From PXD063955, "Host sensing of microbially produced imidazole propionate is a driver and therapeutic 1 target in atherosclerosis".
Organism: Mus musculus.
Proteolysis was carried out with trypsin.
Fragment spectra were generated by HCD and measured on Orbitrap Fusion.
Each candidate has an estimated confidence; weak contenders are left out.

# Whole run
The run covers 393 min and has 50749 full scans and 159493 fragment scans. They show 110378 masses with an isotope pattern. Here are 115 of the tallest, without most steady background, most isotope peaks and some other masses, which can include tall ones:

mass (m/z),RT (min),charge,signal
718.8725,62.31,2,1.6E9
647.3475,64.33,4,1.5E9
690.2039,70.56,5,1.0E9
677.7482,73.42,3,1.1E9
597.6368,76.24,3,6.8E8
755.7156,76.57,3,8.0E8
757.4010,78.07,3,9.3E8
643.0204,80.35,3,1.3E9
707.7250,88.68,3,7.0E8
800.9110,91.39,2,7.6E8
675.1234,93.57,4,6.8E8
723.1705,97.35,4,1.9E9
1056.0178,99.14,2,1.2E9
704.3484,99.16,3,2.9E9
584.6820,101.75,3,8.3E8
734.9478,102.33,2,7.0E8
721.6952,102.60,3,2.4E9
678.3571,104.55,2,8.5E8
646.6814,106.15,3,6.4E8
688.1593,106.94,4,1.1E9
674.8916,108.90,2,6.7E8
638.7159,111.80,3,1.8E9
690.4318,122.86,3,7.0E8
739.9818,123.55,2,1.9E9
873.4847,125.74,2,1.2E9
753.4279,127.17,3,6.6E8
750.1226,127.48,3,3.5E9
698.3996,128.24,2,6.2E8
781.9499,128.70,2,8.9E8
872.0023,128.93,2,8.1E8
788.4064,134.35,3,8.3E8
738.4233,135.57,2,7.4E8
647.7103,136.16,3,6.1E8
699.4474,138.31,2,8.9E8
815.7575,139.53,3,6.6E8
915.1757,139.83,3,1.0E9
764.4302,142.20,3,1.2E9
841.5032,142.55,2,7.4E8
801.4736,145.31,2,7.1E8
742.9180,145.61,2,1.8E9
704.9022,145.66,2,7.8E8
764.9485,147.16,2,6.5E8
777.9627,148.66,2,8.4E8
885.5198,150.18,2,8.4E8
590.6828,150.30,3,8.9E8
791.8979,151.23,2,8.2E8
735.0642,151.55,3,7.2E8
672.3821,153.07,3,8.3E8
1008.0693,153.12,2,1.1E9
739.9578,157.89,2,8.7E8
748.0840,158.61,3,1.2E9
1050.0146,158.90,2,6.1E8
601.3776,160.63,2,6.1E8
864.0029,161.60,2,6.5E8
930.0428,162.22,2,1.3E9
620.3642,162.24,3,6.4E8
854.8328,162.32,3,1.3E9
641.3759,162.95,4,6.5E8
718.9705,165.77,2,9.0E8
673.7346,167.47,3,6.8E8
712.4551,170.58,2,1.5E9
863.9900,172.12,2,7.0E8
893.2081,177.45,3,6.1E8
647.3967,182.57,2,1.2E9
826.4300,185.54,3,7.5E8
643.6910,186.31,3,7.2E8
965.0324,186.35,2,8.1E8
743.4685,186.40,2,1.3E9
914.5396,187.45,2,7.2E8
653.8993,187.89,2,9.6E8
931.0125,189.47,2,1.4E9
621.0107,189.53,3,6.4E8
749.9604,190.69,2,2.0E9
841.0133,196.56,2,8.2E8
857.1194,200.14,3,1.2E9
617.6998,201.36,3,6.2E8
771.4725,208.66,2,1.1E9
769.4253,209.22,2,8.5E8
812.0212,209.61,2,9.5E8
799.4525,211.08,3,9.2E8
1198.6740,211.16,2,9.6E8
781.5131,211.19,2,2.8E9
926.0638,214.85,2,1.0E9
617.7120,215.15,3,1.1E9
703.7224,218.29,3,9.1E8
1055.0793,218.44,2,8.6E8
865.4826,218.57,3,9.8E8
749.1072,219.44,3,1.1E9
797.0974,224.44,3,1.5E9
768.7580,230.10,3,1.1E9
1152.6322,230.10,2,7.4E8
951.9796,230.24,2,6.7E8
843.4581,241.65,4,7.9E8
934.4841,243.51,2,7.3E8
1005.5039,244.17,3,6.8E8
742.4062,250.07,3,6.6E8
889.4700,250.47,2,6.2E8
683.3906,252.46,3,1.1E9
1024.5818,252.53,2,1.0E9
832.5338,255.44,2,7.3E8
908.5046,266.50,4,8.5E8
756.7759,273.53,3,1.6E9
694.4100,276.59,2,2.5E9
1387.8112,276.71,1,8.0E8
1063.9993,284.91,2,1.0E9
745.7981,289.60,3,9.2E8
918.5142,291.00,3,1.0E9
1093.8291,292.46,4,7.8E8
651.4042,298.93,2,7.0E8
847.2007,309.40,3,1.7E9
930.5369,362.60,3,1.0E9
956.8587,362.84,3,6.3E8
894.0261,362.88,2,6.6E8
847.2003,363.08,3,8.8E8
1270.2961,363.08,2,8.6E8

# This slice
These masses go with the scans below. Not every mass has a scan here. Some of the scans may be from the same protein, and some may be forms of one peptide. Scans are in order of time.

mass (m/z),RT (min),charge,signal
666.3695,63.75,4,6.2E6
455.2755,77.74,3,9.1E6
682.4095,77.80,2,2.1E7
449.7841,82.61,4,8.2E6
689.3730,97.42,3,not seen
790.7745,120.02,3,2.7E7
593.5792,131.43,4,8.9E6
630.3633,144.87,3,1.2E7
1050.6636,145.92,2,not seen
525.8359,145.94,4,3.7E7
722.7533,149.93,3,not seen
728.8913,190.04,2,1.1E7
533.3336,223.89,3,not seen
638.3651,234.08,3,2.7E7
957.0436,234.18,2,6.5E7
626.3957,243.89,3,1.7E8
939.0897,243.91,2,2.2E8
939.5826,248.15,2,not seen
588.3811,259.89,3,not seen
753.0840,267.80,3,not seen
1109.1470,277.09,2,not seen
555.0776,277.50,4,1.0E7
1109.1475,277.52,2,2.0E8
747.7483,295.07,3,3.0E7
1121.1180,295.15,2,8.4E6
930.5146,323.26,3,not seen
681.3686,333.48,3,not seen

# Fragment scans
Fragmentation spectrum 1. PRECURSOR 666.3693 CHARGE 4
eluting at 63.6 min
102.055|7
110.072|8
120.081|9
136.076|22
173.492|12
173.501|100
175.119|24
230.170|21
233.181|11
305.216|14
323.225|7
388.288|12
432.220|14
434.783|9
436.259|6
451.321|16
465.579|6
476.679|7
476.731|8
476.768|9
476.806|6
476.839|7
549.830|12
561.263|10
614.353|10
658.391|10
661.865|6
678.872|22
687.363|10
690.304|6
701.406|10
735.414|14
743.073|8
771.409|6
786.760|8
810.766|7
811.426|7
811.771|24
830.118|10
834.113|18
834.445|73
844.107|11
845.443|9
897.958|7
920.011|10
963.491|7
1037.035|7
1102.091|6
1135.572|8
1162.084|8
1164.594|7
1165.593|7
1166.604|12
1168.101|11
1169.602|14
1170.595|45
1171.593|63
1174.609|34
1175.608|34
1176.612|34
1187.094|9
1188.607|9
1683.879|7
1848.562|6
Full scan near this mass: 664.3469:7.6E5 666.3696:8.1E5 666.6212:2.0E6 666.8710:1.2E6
Peak labels: 175.119 y1, 432.220 y3, 561.263 y4, 690.304 y5, 897.958 y12²⁺, 743.073 y13³⁺, 436.259 b1, 434.783 b2²⁺, 549.830 b4²⁺, 614.353 b5²⁺, 678.872 b6²⁺, 735.414 b7²⁺, 658.391 b9³⁺, 701.406 b10³⁺, 830.118 b13³⁺, 1176.612 y7-NH3, 661.865 precursor-H2O⁴⁺, 102.055 imm(E), 305.216 whole tag
Top candidate: [TMTpro]-MK[TMTpro]TEEELAK[TMTpro]EEQER
Assignment confidence: 99%

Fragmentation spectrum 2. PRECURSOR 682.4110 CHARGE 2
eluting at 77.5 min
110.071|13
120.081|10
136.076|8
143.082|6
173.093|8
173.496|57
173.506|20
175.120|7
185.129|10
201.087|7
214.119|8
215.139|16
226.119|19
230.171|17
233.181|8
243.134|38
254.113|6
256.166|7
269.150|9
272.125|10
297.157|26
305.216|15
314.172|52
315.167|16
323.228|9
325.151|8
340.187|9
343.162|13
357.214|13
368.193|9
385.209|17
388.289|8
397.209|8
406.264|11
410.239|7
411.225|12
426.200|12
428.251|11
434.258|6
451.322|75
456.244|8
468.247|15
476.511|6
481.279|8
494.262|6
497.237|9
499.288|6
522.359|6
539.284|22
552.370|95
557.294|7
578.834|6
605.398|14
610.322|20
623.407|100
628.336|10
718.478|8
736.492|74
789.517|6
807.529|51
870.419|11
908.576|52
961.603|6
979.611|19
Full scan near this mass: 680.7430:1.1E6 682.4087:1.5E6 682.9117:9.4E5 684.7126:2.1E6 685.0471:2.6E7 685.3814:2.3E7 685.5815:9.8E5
Peak labels: 451.322 y1, 552.370 y2, 623.407 y3, 736.492 y4, 807.529 y5, 908.576 y6, 979.611 y7, 243.134 b2, 314.172 b3, 385.209 b4, 456.244 b5, 557.294 b6, 628.336 b7, 605.398 y3-H2O, 718.478 y4-H2O, 789.517 y5-H2O, 961.603 y7-H2O, 539.284 b6-H2O, 610.322 b7-H2O, 215.139 a2, 357.214 a4, 428.251 a5, 143.082 internal AA, 173.093 internal AT, 185.129 internal AL, 201.087 internal EA, 214.119 internal AAA, 254.113 internal EAA-H2O, 256.166 internal ALA, 272.125 internal EAA, 315.167 internal AAAT, 343.162 internal EAAA, 305.216 whole tag
Top candidate: LEAAATALATK[TMTpro]
Assignment confidence: 99%

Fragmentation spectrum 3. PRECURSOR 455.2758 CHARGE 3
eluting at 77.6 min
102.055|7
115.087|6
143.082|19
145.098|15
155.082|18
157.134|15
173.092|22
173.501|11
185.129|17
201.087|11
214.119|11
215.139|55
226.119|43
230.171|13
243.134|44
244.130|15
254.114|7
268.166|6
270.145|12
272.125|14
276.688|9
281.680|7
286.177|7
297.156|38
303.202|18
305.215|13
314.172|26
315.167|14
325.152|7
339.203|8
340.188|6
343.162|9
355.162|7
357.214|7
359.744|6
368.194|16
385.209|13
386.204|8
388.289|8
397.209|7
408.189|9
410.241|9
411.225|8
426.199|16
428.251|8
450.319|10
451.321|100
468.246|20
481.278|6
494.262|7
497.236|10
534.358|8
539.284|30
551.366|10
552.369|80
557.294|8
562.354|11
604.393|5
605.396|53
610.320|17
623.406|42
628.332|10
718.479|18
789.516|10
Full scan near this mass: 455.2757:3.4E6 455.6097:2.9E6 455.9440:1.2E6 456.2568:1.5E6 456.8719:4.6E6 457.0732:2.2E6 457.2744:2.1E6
Same neutral mass as scan 2, in a different charge state and at about the same time. The peaks in common include scan 2's b2, b3, b4, b6, b7, y1, y2 and y3.
Peak labels: 451.321 y1, 552.369 y2, 276.688 y2²⁺, 623.406 y3, 243.134 b2, 314.172 b3, 385.209 b4, 557.294 b6, 628.332 b7, 534.358 y2-H2O, 605.396 y3-H2O, 303.202 y3-H2O²⁺, 718.479 y4-H2O, 359.744 y4-H2O²⁺, 789.516 y5-H2O, 539.284 b6-H2O, 610.320 b7-H2O, 215.139 a2, 286.177 a3, 357.214 a4, 115.087 internal AA-CO, 143.082 internal AA, 145.098 internal AT-CO, 155.082 internal AT-H2O, 157.134 internal AL-CO, 173.092 internal AT, 185.129 internal AL, 201.087 internal EA, 214.119 internal AAA, 226.119 internal AAT-H2O, 244.130 internal AAT, 254.114 internal EAA-H2O, 272.125 internal EAA, 315.167 internal AAAT, 343.162 internal EAAA, 102.055 imm(E), 305.215 whole tag
Top candidate: LEAAATALATK[TMTpro]
Assignment confidence: 99%

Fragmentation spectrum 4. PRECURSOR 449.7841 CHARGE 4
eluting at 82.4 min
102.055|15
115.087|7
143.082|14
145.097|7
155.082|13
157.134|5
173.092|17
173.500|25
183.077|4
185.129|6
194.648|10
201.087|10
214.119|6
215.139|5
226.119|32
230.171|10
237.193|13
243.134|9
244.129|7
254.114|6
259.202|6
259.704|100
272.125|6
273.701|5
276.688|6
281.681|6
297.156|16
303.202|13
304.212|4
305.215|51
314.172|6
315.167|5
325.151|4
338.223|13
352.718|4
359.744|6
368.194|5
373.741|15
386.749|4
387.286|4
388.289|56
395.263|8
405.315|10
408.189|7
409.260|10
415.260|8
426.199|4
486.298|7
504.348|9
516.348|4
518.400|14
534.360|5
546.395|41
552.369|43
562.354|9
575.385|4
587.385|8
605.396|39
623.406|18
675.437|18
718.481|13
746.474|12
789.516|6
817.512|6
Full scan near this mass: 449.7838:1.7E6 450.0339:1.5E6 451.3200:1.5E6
Compared with scan 2, this peptide measures about 432.30 Da heavier. Shared peaks include scan 2's y2 and y3. Shifted by that mass: scan 2's b2 to 675.437 (b3 here), b3 to 746.474 (b4 here), b4 to 817.512 (b5 here).
Peak labels: 552.369 y2, 276.688 y2²⁺, 623.406 y3, 546.395 b2, 273.701 b2²⁺, 675.437 b3, 338.223 b3²⁺, 746.474 b4, 373.741 b4²⁺, 817.512 b5, 409.260 b5²⁺, 534.360 y2-H2O, 605.396 y3-H2O, 303.202 y3-H2O²⁺, 718.481 y4-H2O, 359.744 y4-H2O²⁺, 789.516 y5-H2O, 395.263 y5-H2O²⁺, 486.298 b7-H2O²⁺, 405.315 a1, 518.400 a2, 214.119 internal AAA, 226.119 internal AAT-H2O, 244.129 internal AAT, 254.114 internal EAA-H2O, 272.125 internal EAA, 314.172 internal LEA, 315.167 internal AAAT, 102.055 imm(E), 305.215 whole tag
Top candidate: K[TMTpro]LEAAATALATK[TMTpro]
Assignment confidence: 75%

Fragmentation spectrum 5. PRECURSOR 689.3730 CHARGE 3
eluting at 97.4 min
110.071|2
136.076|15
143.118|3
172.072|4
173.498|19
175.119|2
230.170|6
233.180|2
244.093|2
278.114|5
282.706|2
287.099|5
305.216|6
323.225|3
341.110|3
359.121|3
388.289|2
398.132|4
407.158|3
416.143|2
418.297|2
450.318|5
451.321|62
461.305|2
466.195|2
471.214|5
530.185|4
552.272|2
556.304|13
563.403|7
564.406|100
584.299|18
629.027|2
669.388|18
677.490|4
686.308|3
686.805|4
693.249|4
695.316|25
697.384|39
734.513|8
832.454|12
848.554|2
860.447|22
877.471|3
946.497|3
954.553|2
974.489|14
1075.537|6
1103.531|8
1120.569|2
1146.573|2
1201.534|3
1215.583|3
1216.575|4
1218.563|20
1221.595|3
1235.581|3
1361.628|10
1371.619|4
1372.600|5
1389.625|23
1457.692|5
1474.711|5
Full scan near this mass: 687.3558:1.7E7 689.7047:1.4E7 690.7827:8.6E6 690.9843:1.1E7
Peak labels: 451.321 y1, 564.406 y2, 282.706 y2²⁺, 677.490 y3, 734.513 y4, 848.554 y5, 471.214 b4, 584.299 b5, 697.384 b6, 860.447 b7, 974.489 b8, 1103.531 b9, 552.272 b9²⁺, 1218.563 b10, 1389.625 b12, 695.316 b12²⁺, 946.497 y14-H2O²⁺, 1201.534 b10-NH3, 1371.619 b12-H2O, 1372.600 b12-NH3, 686.308 b12-H2O²⁺, 686.805 b12-NH3²⁺, 556.304 a5, 669.388 a6, 832.454 a7, 1075.537 a9, 1361.628 a12, 172.072 internal NG, 244.093 internal NE, 278.114 internal YN, 287.099 internal DNG, 341.110 internal NED-H2O, 359.121 internal NED, 407.158 internal YNE, 416.143 internal EDNG, 136.076 imm(Y), 305.216 whole tag
Top candidate: RGPC[Carbamidomethyl]IIYNEDNGIIK[TMTpro]
Assignment confidence: 99%

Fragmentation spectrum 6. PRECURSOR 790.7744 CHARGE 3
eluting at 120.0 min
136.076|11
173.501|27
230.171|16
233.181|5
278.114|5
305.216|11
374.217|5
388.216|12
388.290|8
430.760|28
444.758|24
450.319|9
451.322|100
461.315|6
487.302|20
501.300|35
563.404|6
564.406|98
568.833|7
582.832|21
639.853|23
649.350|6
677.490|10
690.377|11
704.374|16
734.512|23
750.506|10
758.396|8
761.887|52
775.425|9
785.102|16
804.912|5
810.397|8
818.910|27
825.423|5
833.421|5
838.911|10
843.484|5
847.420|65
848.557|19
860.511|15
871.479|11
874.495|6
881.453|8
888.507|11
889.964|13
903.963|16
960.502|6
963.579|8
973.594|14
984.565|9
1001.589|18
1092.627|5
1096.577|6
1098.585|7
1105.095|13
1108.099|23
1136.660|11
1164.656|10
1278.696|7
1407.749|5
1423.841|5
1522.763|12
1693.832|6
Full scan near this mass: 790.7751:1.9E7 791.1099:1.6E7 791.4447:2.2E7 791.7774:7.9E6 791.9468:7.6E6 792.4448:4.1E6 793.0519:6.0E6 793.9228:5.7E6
Relative to scan 5, this peptide measures about 304.20 Da heavier. Shared peaks include scan 5's y1, y2, y3, y4 and y5. Shifted by that mass: scan 5's b4 to 775.425, b5 to 888.507, b6 to 1001.589, b7 to 1164.656, b8 to 1278.696.
Peak labels: 451.322 y1, 564.406 y2, 677.490 y3, 734.512 y4, 848.557 y5, 963.579 y6, 1092.627 y7, 461.315 b1, 775.425 b4, 388.216 b4²⁺, 888.507 b5, 444.758 b5²⁺, 1001.589 b6, 501.300 b6²⁺, 1164.656 b7, 582.832 b7²⁺, 1278.696 b8, 639.853 b8²⁺, 1407.749 b9, 704.374 b9²⁺, 1522.763 b10, 761.887 b10²⁺, 818.910 b11²⁺, 1693.832 b12, 847.420 b12²⁺, 903.963 b13²⁺, 960.502 b14²⁺, 758.396 b4-NH3, 871.479 b5-NH3, 984.565 b6-NH3, 810.397 b11-NH3²⁺, 838.911 b12-NH3²⁺, 860.511 a5, 973.594 a6, 1136.660 a7, 785.102 precursor-NH3³⁺, 278.114 internal YN, 136.076 imm(Y), 305.216 whole tag
Top candidate: [TMTpro]-RGPC[Carbamidomethyl]IIYNEDNGIIK[TMTpro]
Assignment confidence: 99%

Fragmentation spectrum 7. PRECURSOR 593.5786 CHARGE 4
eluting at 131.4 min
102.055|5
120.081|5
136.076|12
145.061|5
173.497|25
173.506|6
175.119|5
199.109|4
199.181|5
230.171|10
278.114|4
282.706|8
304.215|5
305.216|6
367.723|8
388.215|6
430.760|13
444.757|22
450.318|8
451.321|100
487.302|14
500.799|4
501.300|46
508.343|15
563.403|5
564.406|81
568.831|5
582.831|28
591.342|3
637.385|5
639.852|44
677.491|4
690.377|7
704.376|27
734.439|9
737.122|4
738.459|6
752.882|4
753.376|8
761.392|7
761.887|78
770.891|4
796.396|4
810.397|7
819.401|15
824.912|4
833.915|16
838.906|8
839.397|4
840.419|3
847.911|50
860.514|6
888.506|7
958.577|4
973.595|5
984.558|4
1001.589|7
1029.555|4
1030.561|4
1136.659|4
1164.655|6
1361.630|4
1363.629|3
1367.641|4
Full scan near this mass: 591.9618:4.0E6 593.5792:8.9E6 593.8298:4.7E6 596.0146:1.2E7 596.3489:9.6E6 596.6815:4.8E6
Against scan 6, this peptide measures about 0.98 Da heavier. Shared peaks include scan 6's b7, b7²⁺, b8²⁺, b9²⁺, b10²⁺, y1, y2 and y3. Shifted by that mass, divided by the ion's charge: that scan's b11²⁺ to 819.401, b12²⁺ to 847.911.
Peak labels: 451.321 y1, 564.406 y2, 282.706 y2²⁺, 677.491 y3, 388.215 b4²⁺, 888.506 b5, 444.757 b5²⁺, 1001.589 b6, 501.300 b6²⁺, 1164.655 b7, 582.831 b7²⁺, 639.852 b8²⁺, 704.376 b9²⁺, 761.887 b10²⁺, 819.401 b11²⁺, 847.911 b12²⁺, 984.558 b6-NH3, 752.882 b10-H2O²⁺, 753.376 b10-NH3²⁺, 810.397 b11-H2O²⁺, 838.906 b12-H2O²⁺, 839.397 b12-NH3²⁺, 860.514 a5, 973.595 a6, 1136.659 a7, 278.114 internal YN, 102.055 imm(E), 136.076 imm(Y), 305.216 whole tag
Top candidate: [TMTpro]-RGPC[Carbamidomethyl]IIYNEDN[Deamidated]GIIK[TMTpro]
Assignment confidence: 98%

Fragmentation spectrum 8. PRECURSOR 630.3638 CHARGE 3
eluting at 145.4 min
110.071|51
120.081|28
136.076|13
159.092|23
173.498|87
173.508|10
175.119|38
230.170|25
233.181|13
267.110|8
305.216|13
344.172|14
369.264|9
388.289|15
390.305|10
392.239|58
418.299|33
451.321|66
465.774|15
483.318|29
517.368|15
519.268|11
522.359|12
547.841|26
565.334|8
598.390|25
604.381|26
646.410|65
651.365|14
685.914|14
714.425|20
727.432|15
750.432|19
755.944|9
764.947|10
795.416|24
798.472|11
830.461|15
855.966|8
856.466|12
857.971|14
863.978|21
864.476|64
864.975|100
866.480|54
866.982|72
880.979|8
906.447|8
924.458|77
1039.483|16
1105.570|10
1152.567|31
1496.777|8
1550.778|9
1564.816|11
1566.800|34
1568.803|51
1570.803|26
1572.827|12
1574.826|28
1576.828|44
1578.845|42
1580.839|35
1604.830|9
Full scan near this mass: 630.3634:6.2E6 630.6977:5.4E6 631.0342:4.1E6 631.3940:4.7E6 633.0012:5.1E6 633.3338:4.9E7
Peak labels: 175.119 y1, 519.268 y4, 795.416 y6, 924.458 y7, 1039.483 y8, 1152.567 y9, 369.264 b1²⁺, 483.318 b3²⁺, 547.841 b4²⁺, 604.381 b5²⁺, 685.914 b6²⁺, 714.425 b7²⁺, 764.947 b8²⁺, 344.172 y2-NH3, 906.447 y7-H2O, 755.944 b8-H2O²⁺, 136.076 imm(Y), 159.092 imm(W), 305.216 whole tag
Top candidate: [TMTpro]-K[TMTpro]LDELYGTWR
Assignment confidence: 99%
Probably mixed in: [TMTpro]-LVEHFC[Carbamidomethyl]AEFK[TMTpro], 3+, precursor 630.01. Ions: 451.321 y1, 517.368 b2, 598.390 y2, 646.410 b3, 727.432 y3, 798.472 y4, 1105.570 y6

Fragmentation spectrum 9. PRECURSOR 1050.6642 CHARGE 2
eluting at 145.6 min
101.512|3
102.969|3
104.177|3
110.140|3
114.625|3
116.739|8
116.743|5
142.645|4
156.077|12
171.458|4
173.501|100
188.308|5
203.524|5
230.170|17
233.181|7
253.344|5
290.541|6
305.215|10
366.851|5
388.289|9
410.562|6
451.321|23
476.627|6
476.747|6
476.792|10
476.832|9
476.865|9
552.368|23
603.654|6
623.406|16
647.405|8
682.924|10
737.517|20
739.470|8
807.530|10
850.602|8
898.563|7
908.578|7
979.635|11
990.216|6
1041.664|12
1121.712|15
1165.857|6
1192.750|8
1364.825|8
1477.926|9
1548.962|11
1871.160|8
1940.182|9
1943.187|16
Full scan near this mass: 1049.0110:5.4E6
Relative to scan 2, the neutral mass is about 736.51 Da heavier. Shared peaks include scan 2's y1, y2, y3, y5 and y6. Shifted by that mass: that scan's b4 to 1121.712 (b5 here), b5 to 1192.750 (b6 here).
Peak labels: 451.321 y1, 552.368 y2, 623.406 y3, 807.530 y5, 908.578 y6, 737.517 b1, 850.602 b2, 1121.712 b5, 1192.750 b6, 647.405 b7²⁺, 682.924 b8²⁺, 1477.926 b9, 739.470 b9²⁺, 1548.962 b10, 1041.664 precursor-H2O²⁺, 305.215 whole tag
Top candidate: [TMTpro]-K[TMTpro]LEAAATALATK[TMTpro]
Assignment confidence: 99%

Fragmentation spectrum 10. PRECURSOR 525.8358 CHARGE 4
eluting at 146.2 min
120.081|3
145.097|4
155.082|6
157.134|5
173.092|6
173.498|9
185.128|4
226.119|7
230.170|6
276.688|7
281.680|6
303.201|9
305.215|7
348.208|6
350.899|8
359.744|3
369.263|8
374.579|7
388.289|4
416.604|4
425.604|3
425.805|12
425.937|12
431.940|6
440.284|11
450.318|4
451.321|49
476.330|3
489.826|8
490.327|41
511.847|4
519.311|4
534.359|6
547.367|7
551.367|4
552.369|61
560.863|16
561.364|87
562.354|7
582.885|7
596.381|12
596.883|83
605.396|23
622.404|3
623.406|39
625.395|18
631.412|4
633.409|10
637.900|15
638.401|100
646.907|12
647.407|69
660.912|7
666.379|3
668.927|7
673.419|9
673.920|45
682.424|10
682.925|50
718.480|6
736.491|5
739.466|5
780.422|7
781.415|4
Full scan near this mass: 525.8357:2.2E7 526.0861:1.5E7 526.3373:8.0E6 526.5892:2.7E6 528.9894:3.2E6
Same neutral mass as scan 9, at another charge. The peaks in common include scan 9's b7²⁺, b8²⁺, b9²⁺, y1, y2 and y3.
Peak labels: 451.321 y1, 552.369 y2, 276.688 y2²⁺, 623.406 y3, 736.491 y4, 369.263 b1²⁺, 425.805 b2²⁺, 490.327 b3²⁺, 561.364 b5²⁺, 596.883 b6²⁺, 647.407 b7²⁺, 682.925 b8²⁺, 739.466 b9²⁺, 534.359 y2-H2O, 605.396 y3-H2O, 303.201 y3-H2O²⁺, 718.480 y4-H2O, 359.744 y4-H2O²⁺, 638.401 b7-H2O²⁺, 673.920 b8-H2O²⁺, 145.097 internal AT-CO, 155.082 internal AT-H2O, 157.134 internal AL-CO, 173.092 internal AT, 185.128 internal AL, 305.215 whole tag
Top candidate: [TMTpro]-K[TMTpro]LEAAATALATK[TMTpro]
Assignment confidence: 99%

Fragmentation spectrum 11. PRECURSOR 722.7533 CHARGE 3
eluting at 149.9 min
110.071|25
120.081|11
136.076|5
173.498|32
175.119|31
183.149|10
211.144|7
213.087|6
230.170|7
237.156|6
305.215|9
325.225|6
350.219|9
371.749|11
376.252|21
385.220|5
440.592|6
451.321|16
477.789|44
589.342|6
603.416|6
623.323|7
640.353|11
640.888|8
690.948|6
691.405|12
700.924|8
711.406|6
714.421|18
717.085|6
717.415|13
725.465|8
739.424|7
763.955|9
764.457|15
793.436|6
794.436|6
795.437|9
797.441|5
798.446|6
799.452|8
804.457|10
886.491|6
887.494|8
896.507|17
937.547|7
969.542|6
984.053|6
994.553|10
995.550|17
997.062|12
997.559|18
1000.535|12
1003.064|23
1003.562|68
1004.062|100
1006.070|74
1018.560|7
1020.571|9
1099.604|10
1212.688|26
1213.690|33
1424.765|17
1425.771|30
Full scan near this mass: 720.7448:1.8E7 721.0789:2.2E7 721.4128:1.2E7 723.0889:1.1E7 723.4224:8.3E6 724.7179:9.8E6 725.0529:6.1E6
Peak labels: 175.119 y1, 640.353 y5, 739.424 y6, 886.491 y7, 1000.535 y8, 1099.604 y9, 1212.688 y10, 1424.765 y12, 376.252 b1, 371.749 b4²⁺, 477.789 b6²⁺, 640.888 b9²⁺, 714.421 b10²⁺, 763.955 b11²⁺, 385.220 y3-NH3, 623.323 y5-NH3, 887.494 y15-NH3²⁺, 725.465 b4-NH3, 937.547 b6-NH3, 717.085 precursor-NH3³⁺, 110.071 imm(H), 120.081 imm(F), 305.215 whole tag, 717.415 precursor-NH3³⁺ M+1, 764.457 b11²⁺ M+1, 1213.690 y10 M+1, 1425.771 y12 M+1
Top candidate: [TMTpro]-APIRPDIVNFVHTNLR
Assignment confidence: 99%

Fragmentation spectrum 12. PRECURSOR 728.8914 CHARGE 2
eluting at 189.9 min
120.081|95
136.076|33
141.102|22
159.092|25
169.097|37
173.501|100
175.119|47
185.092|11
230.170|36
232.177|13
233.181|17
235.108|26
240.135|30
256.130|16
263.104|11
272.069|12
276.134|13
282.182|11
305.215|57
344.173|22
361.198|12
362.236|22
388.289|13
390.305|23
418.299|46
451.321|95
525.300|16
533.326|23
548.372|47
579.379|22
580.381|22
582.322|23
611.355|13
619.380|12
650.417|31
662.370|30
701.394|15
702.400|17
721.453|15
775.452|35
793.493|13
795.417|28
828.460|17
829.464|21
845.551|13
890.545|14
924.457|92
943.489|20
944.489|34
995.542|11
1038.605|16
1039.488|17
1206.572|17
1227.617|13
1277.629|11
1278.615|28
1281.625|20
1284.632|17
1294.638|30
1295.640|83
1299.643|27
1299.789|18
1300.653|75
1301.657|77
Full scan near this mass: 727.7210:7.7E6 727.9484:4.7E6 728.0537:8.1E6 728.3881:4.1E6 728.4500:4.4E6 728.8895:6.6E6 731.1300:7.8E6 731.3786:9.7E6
Against scan 8, this peptide measures about 432.30 Da lighter. Recurring here: that scan's y1, y6, y7 and y8.
Peak labels: 175.119 y1, 361.198 y2, 795.417 y6, 924.457 y7, 1039.488 y8, 418.299 b1, 533.326 b2, 662.370 b3, 775.452 b4, 995.542 b6, 344.173 y2-NH3, 390.305 a1, 136.076 imm(Y), 159.092 imm(W), 305.215 whole tag
Top candidate: [TMTpro]-LDELYGTWR
Assignment confidence: 99%

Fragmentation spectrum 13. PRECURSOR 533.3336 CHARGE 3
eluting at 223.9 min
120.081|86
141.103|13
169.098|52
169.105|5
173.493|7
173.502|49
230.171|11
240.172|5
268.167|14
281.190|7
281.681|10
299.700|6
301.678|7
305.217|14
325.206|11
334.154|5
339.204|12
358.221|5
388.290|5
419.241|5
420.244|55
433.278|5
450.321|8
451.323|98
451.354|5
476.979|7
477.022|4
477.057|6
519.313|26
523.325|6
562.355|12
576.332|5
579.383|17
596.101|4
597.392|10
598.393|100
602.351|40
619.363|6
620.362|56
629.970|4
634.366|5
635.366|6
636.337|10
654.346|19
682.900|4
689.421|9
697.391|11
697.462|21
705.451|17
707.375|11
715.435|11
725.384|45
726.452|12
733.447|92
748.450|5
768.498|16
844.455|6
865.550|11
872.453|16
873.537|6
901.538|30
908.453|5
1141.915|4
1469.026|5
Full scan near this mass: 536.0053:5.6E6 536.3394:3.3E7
Peak labels: 451.323 y1, 598.393 y2, 299.700 y2²⁺, 697.462 y3, 768.498 y4, 865.550 y5, 433.278 y5²⁺, 420.244 b1, 519.313 b2, 620.362 b3, 733.447 b4, 901.538 b6, 602.351 b3-H2O, 715.435 b4-H2O, 705.451 a4, 873.537 a6, 141.103 internal PA-CO, 169.098 internal PA, 268.167 internal PAV, 120.081 imm(F), 305.217 whole tag
Top candidate: [TMTpro]-N[Deamidated]VTLPAVFK[TMTpro]
Assignment confidence: 99%

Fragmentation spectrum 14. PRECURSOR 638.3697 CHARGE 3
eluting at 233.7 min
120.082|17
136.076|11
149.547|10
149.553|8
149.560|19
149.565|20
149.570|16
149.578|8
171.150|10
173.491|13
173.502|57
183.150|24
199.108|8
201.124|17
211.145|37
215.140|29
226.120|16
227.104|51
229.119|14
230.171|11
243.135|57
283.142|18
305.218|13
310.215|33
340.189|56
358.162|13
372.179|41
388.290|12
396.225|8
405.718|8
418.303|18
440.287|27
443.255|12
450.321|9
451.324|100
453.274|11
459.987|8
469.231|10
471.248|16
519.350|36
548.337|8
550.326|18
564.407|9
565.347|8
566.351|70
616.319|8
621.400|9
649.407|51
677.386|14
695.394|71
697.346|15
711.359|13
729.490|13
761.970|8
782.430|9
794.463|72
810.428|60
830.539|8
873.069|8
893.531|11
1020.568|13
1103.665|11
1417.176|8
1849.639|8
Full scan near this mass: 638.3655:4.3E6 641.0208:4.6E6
Peak labels: 451.324 y1, 566.351 y2, 695.394 y3, 794.463 y4, 893.531 y5, 1103.665 y7, 243.135 b2, 372.179 b3, 471.248 b4, 697.346 b6, 810.428 b7, 1020.568 b9, 548.337 y2-H2O, 677.386 y3-H2O, 215.140 a2, 443.255 a4, 782.430 a7, 183.150 internal LP-CO, 199.108 internal PE-CO, 201.124 internal EV-CO, 211.145 internal LP, 227.104 internal PE, 229.119 internal EV, 310.215 internal PLV, 340.189 internal PEL, 358.162 internal EEV, 453.274 internal ELPL, 550.326 internal PELPL, 305.218 whole tag
Top candidate: IEEVPELPLVVEDK[TMTpro]
Assignment confidence: 90%

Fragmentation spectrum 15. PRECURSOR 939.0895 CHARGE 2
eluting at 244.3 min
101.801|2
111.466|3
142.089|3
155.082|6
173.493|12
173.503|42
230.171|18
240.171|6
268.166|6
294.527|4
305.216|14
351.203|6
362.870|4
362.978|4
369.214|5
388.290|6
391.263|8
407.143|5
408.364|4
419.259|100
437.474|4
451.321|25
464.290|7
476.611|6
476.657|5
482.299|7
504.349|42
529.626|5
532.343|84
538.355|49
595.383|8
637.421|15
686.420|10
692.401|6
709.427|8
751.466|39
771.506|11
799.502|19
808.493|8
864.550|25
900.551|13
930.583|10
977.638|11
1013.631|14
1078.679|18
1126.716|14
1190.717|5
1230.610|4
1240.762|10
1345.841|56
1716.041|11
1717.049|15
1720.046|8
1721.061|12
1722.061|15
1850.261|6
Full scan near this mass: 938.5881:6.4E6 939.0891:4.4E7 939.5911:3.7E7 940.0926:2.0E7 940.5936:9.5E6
Peak labels: 451.321 y1, 538.355 y2, 637.421 y3, 751.466 y4, 864.550 y5, 977.638 y6, 1078.679 y7, 1345.841 y10, 419.259 b1, 532.343 b2, 686.420 b4, 799.502 b5, 900.551 b6, 1013.631 b7, 1126.716 b8, 1240.762 b9, 391.263 a1, 504.349 a2, 771.506 a5, 930.583 precursor-NH3²⁺, 155.082 internal PG, 268.166 internal IPG, 369.214 internal PGIT, 482.299 internal PGITL, 595.383 internal PGITLL, 305.216 whole tag
Top candidate: [TMTpro]-NIPGITLLNVSK[TMTpro]
Assignment confidence: 99%

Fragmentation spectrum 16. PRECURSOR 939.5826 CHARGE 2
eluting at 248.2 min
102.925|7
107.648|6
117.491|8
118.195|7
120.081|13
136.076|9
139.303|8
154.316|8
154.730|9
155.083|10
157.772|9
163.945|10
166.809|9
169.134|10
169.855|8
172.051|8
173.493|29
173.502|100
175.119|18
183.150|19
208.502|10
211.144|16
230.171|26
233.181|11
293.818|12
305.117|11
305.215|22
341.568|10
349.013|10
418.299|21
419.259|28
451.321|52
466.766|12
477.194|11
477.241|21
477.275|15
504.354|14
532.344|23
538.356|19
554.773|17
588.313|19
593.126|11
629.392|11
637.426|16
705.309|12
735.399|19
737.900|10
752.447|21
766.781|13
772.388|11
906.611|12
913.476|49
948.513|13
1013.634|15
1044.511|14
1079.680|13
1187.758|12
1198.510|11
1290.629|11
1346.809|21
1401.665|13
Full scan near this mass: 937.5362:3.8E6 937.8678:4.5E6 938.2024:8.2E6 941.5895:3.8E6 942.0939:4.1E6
Compared with scan 15, the neutral mass is about 0.99 Da heavier. The peaks in common include that scan's b1, b2, b7, y1, y2 and y3. Moved by the same mass: that scan's y4 to 752.447, y7 to 1079.680, y10 to 1346.809.
Peak labels: 451.321 y1, 538.356 y2, 637.426 y3, 752.447 y4, 1079.680 y7, 1346.809 y10, 419.259 b1, 532.344 b2, 629.392 b3, 1013.634 b7, 504.354 a2, 305.215 whole tag
Top candidate: [TMTpro]-NIPGITLLN[Deamidated]VSK[TMTpro]
Assignment confidence: 99%

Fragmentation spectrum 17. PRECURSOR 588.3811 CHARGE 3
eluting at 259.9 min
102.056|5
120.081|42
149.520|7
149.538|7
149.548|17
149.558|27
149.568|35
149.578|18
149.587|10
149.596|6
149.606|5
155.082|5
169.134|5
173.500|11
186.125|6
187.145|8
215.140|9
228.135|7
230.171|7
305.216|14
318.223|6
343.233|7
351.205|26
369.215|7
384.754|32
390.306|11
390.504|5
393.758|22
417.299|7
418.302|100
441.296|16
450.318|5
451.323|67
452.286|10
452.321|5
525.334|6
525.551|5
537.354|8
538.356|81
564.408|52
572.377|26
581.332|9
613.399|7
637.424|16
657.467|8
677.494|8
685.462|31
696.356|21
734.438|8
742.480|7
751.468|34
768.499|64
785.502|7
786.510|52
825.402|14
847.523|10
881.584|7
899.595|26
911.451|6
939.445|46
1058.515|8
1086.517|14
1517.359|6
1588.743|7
Compared with scan 15, this peptide measures about 114.04 Da lighter. The peaks in common include that scan's y1, y2, y3 and y4. Shifted by that mass: scan 15's b2 to 418.302 (b1 here), b4 to 572.377 (b3 here), b5 to 685.462 (b4 here), b6 to 786.510 (b5 here), b7 to 899.595 (b6 here).
Peak labels: 451.323 y1, 538.356 y2, 637.424 y3, 751.468 y4, 418.302 b1, 572.377 b3, 685.462 b4, 786.510 b5, 899.595 b6, 734.438 y4-NH3, 847.523 y5-NH3, 768.499 b5-H2O, 881.584 b6-H2O, 390.306 a1, 657.467 a4, 155.082 internal PG, 187.145 internal IT-CO, 215.140 internal IT, 228.135 internal LN, 369.215 internal PGIT, 305.216 whole tag
Top candidate: [TMTpro]-IPGITLLNVSK[TMTpro]
Assignment confidence: 99%

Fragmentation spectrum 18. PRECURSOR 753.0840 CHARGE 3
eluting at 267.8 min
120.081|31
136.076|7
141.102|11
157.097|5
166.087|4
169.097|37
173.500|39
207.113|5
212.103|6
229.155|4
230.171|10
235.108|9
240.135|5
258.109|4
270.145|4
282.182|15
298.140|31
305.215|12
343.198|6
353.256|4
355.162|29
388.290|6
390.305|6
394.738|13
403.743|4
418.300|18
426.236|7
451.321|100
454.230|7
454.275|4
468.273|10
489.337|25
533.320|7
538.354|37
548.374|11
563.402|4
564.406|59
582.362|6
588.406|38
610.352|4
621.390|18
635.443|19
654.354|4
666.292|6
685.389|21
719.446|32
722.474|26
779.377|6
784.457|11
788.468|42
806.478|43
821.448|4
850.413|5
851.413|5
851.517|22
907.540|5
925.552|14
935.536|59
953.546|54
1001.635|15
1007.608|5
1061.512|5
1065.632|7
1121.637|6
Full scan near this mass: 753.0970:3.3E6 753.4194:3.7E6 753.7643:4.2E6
Peak labels: 451.321 y1, 538.354 y2, 685.389 y3, 343.198 y3²⁺, 784.457 y4, 1065.632 y7, 533.320 y7²⁺, 235.108 b2, 666.292 b6, 779.377 b7, 850.413 b8, 621.390 y3-CH4SO, 1001.635 y7-CH4SO, 1061.512 b11-H2O, 207.113 a2, 282.182 internal ALP, 136.076 imm(Y), 305.215 whole tag
Top candidate: YAIC[Carbamidomethyl]SALAASALPALVM[Oxidation]SK[TMTpro]
Assignment confidence: 99%

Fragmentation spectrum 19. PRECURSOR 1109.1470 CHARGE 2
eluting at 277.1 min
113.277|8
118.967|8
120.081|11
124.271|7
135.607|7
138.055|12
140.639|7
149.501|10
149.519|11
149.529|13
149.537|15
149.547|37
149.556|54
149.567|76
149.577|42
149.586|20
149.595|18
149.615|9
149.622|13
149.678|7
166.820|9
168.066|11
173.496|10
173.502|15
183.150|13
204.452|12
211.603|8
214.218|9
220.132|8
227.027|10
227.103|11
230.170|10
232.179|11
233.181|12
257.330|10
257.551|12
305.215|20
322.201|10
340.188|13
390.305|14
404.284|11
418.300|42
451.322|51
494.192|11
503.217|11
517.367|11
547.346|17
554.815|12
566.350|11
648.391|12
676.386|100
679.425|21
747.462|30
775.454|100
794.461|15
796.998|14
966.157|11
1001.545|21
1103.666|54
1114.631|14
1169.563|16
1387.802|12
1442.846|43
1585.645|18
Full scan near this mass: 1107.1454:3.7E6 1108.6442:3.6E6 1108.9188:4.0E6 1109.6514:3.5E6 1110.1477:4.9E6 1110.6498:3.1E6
Compared with scan 14, the neutral mass is about 304.19 Da heavier. The peaks in common include scan 14's y1, y2, y4 and y7. Shifted by that mass: scan 14's b3 to 676.386, b4 to 775.454, b6 to 1001.545, b7 to 1114.631.
Peak labels: 451.322 y1, 566.350 y2, 794.461 y4, 1103.666 y7, 1442.846 y10, 418.300 b1, 547.346 b2, 676.386 b3, 775.454 b4, 1001.545 b6, 1114.631 b7, 390.305 a1, 648.391 a3, 747.462 a4, 340.188 internal PEL, 305.215 whole tag
Top candidate: [TMTpro]-IEEVPELPLVVEDK[TMTpro]
Assignment confidence: 99%

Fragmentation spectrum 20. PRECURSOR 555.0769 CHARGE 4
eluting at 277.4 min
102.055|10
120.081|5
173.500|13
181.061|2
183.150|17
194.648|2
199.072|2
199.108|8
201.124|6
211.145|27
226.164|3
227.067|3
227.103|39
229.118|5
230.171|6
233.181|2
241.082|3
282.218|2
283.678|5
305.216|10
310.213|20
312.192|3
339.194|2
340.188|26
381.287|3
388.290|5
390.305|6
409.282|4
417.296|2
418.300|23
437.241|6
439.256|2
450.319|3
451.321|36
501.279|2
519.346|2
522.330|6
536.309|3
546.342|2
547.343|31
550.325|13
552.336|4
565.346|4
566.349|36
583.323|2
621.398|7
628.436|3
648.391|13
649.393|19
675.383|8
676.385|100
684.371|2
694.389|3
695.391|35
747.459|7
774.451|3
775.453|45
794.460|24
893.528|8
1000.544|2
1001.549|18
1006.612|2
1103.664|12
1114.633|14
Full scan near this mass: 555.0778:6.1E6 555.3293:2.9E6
Same neutral mass as scan 19, in a different charge state and at about the same time. The peaks in common include that scan's b3, b4, b6, b7, y1, y2, y4 and y7.
Peak labels: 451.321 y1, 226.164 y1²⁺, 566.349 y2, 283.678 y2²⁺, 695.391 y3, 794.460 y4, 893.528 y5, 1006.612 y6, 1103.664 y7, 552.336 y7²⁺, 418.300 b1, 547.343 b2, 676.385 b3, 775.453 b4, 1001.549 b6, 1114.633 b7, 339.194 y3-H2O²⁺, 390.305 a1, 519.346 a2, 648.391 a3, 747.459 a4, 183.150 internal LP-CO, 199.108 internal PE-CO, 201.124 internal EV-CO, 211.145 internal LP, 227.103 internal PE, 229.118 internal EV, 310.213 internal PLV, 340.188 internal PEL, 409.282 internal PLVV, 437.241 internal PELP, 439.256 internal VPEL, 550.325 internal PELPL, 649.393 internal PELPLV, 102.055 imm(E), 305.216 whole tag
Top candidate: [TMTpro]-IEEVPELPLVVEDK[TMTpro]
Assignment confidence: 99%

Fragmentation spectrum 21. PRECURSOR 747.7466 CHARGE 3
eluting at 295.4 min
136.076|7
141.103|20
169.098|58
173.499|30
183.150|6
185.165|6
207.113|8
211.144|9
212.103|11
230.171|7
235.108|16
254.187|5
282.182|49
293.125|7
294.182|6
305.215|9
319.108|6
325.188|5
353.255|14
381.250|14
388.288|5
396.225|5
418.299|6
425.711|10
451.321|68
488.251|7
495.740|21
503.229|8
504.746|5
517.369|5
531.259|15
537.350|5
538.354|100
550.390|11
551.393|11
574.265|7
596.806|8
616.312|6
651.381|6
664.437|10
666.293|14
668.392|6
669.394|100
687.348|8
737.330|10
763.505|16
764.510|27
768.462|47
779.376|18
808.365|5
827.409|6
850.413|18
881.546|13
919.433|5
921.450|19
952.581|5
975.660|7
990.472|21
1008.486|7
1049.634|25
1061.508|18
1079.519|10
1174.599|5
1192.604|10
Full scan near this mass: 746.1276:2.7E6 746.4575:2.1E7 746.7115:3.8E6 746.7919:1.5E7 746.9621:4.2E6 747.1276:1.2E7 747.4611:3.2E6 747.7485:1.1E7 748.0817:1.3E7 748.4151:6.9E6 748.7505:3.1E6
Against scan 18, the neutral mass is about 16.01 Da lighter. Recurring here: that scan's b2, b6, b7, b8, y1 and y2. Shifted by that mass: that scan's y4 to 768.462, y7 to 1049.634.
Peak labels: 451.321 y1, 538.354 y2, 669.394 y3, 768.462 y4, 881.546 y5, 952.581 y6, 1049.634 y7, 235.108 b2, 666.293 b6, 779.376 b7, 850.413 b8, 921.450 b9, 1008.486 b10, 1079.519 b11, 1192.604 b12, 651.381 y3-H2O, 990.472 b10-H2O, 1061.508 b11-H2O, 1174.599 b12-H2O, 207.113 a2, 141.103 internal PA-CO, 169.098 internal PA, 183.150 internal LP-CO, 211.144 internal LP, 282.182 internal ALP, 319.108 internal C[Carbamidomethyl]SA, 381.250 internal PALV, 136.076 imm(Y), 305.215 whole tag
Top candidate: YAIC[Carbamidomethyl]SALAASALPALVMSK[TMTpro]
Assignment confidence: 99%

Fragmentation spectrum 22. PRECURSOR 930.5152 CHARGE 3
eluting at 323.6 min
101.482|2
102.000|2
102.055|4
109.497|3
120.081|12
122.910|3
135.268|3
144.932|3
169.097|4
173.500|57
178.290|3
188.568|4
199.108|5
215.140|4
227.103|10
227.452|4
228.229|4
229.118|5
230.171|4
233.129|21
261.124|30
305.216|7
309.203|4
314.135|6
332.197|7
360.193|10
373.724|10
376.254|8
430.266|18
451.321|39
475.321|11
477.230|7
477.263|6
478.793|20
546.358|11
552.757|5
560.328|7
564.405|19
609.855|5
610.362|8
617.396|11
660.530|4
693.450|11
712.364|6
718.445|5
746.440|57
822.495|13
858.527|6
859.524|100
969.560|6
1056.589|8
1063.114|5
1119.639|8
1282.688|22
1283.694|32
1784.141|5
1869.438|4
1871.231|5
Peak labels: 451.321 y1, 564.405 y2, 693.450 y3, 822.495 y4, 969.560 y5, 1056.589 y6, 1282.688 y8, 376.254 b1, 475.321 b2, 546.358 b3, 617.396 b4, 746.440 b5, 859.524 b6, 1119.639 b8, 718.445 a5, 169.097 internal AP, 199.108 internal PE-CO, 227.103 internal PE, 233.129 internal PY-CO, 261.124 internal PY, 314.135 internal PES, 360.193 internal PYV, 102.055 imm(E), 120.081 imm(F), 305.216 whole tag, 1283.694 y8 M+1
Top candidate: [TMTpro]-AVAAELPYVFAAPESFEELK[TMTpro]
Assignment confidence: 99%

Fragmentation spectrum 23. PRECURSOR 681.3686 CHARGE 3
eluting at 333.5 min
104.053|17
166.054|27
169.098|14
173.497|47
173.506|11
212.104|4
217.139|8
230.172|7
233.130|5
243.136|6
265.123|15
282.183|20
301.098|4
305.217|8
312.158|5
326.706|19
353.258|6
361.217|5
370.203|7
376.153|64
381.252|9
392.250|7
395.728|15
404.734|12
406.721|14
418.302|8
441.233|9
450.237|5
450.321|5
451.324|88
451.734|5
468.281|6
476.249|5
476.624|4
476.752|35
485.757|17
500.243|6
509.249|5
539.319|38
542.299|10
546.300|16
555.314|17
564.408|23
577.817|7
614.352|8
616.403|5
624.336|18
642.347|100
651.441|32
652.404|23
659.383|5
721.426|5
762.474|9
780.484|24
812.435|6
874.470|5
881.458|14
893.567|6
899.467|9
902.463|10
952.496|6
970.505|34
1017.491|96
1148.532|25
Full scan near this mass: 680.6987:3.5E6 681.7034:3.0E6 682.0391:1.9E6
Peak labels: 166.054 y1, 265.123 y2, 546.300 y5, 659.383 y6, 468.281 b1, 539.319 b2, 652.404 b3, 812.435 b4, 899.467 b5, 970.505 b6, 881.458 b5-H2O, 952.496 b6-H2O, 104.053 imm(M), 305.217 whole tag
Top candidate: [TMTpro]-YAIC[Carbamidomethyl]SALAASALPALVM[Oxidation]
Assignment confidence: 99%
Probably mixed in: [TMTpro]-SYSPYDMLESIK[TMTpro], 3+, precursor 681.03. Ions: 451.324 y1, 555.314 b2, 564.408 y2, 642.347 b3, 651.441 y3, 780.484 y4, 893.567 y5, 902.463 b5, 1017.491 b6, 1148.532 b7

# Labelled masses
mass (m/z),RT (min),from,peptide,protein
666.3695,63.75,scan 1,[TMTpro]-MK[TMTpro]TEEELAK[TMTpro]EEQER,Nop14
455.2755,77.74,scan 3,LEAAATALATK[TMTpro],Rpl4
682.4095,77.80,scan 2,LEAAATALATK[TMTpro],Rpl4
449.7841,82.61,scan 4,K[TMTpro]LEAAATALATK[TMTpro] (uncertain),"Rpl4, if the peptide is right"
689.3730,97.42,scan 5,RGPC[Carbamidomethyl]IIYNEDNGIIK[TMTpro],Rpl4
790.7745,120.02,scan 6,[TMTpro]-RGPC[Carbamidomethyl]IIYNEDNGIIK[TMTpro],Rpl4
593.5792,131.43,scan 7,[TMTpro]-RGPC[Carbamidomethyl]IIYNEDN[Deamidated]GIIK[TMTpro],Rpl4
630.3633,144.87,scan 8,[TMTpro]-K[TMTpro]LDELYGTWR,Rpl4
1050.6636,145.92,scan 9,[TMTpro]-K[TMTpro]LEAAATALATK[TMTpro],Rpl4
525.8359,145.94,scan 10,[TMTpro]-K[TMTpro]LEAAATALATK[TMTpro],Rpl4
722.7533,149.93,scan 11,[TMTpro]-APIRPDIVNFVHTNLR,Rpl4
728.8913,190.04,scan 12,[TMTpro]-LDELYGTWR,Rpl4
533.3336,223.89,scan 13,[TMTpro]-N[Deamidated]VTLPAVFK[TMTpro],Rpl4
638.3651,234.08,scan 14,IEEVPELPLVVEDK[TMTpro],Rpl4
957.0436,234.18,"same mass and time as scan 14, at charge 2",IEEVPELPLVVEDK[TMTpro],Rpl4
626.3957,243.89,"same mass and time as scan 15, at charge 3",[TMTpro]-NIPGITLLNVSK[TMTpro],Rpl4
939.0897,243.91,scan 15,[TMTpro]-NIPGITLLNVSK[TMTpro],Rpl4
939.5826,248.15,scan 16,[TMTpro]-NIPGITLLN[Deamidated]VSK[TMTpro],Rpl4
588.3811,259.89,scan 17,[TMTpro]-IPGITLLNVSK[TMTpro],Rpl4
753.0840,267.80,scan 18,YAIC[Carbamidomethyl]SALAASALPALVM[Oxidation]SK[TMTpro],Rpl4
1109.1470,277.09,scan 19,[TMTpro]-IEEVPELPLVVEDK[TMTpro],Rpl4
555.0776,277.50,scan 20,[TMTpro]-IEEVPELPLVVEDK[TMTpro],Rpl4
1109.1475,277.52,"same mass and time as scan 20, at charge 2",[TMTpro]-IEEVPELPLVVEDK[TMTpro],Rpl4
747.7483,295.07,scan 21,YAIC[Carbamidomethyl]SALAASALPALVMSK[TMTpro],Rpl4
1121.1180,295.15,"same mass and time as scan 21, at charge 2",YAIC[Carbamidomethyl]SALAASALPALVMSK[TMTpro],Rpl4
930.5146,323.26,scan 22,[TMTpro]-AVAAELPYVFAAPESFEELK[TMTpro],Nop14
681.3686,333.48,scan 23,[TMTpro]-YAIC[Carbamidomethyl]SALAASALPALVM[Oxidation],Rpl4

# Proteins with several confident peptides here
- Scans 1 and 22: 2 peptides of Nucleolar protein 14 (Nop14, Q8R3N1). These scans cover residues 270-283 and 420-439 of its 860 residues.
- Scans 2, 3, 5, 6, 7, 8, 9, 10, 11, 12, 13, 14, 15, 16, 17, 18, 19, 20, 21 and 23: 12 peptides of Large ribosomal subunit protein uL4 (Rpl4, Q9D8E6). These scans cover residues 21-45, 122-140, 144-157, 205-219, 223-234, 259-268 and 353-364 of its 419 residues. Scan 4 may belong here too.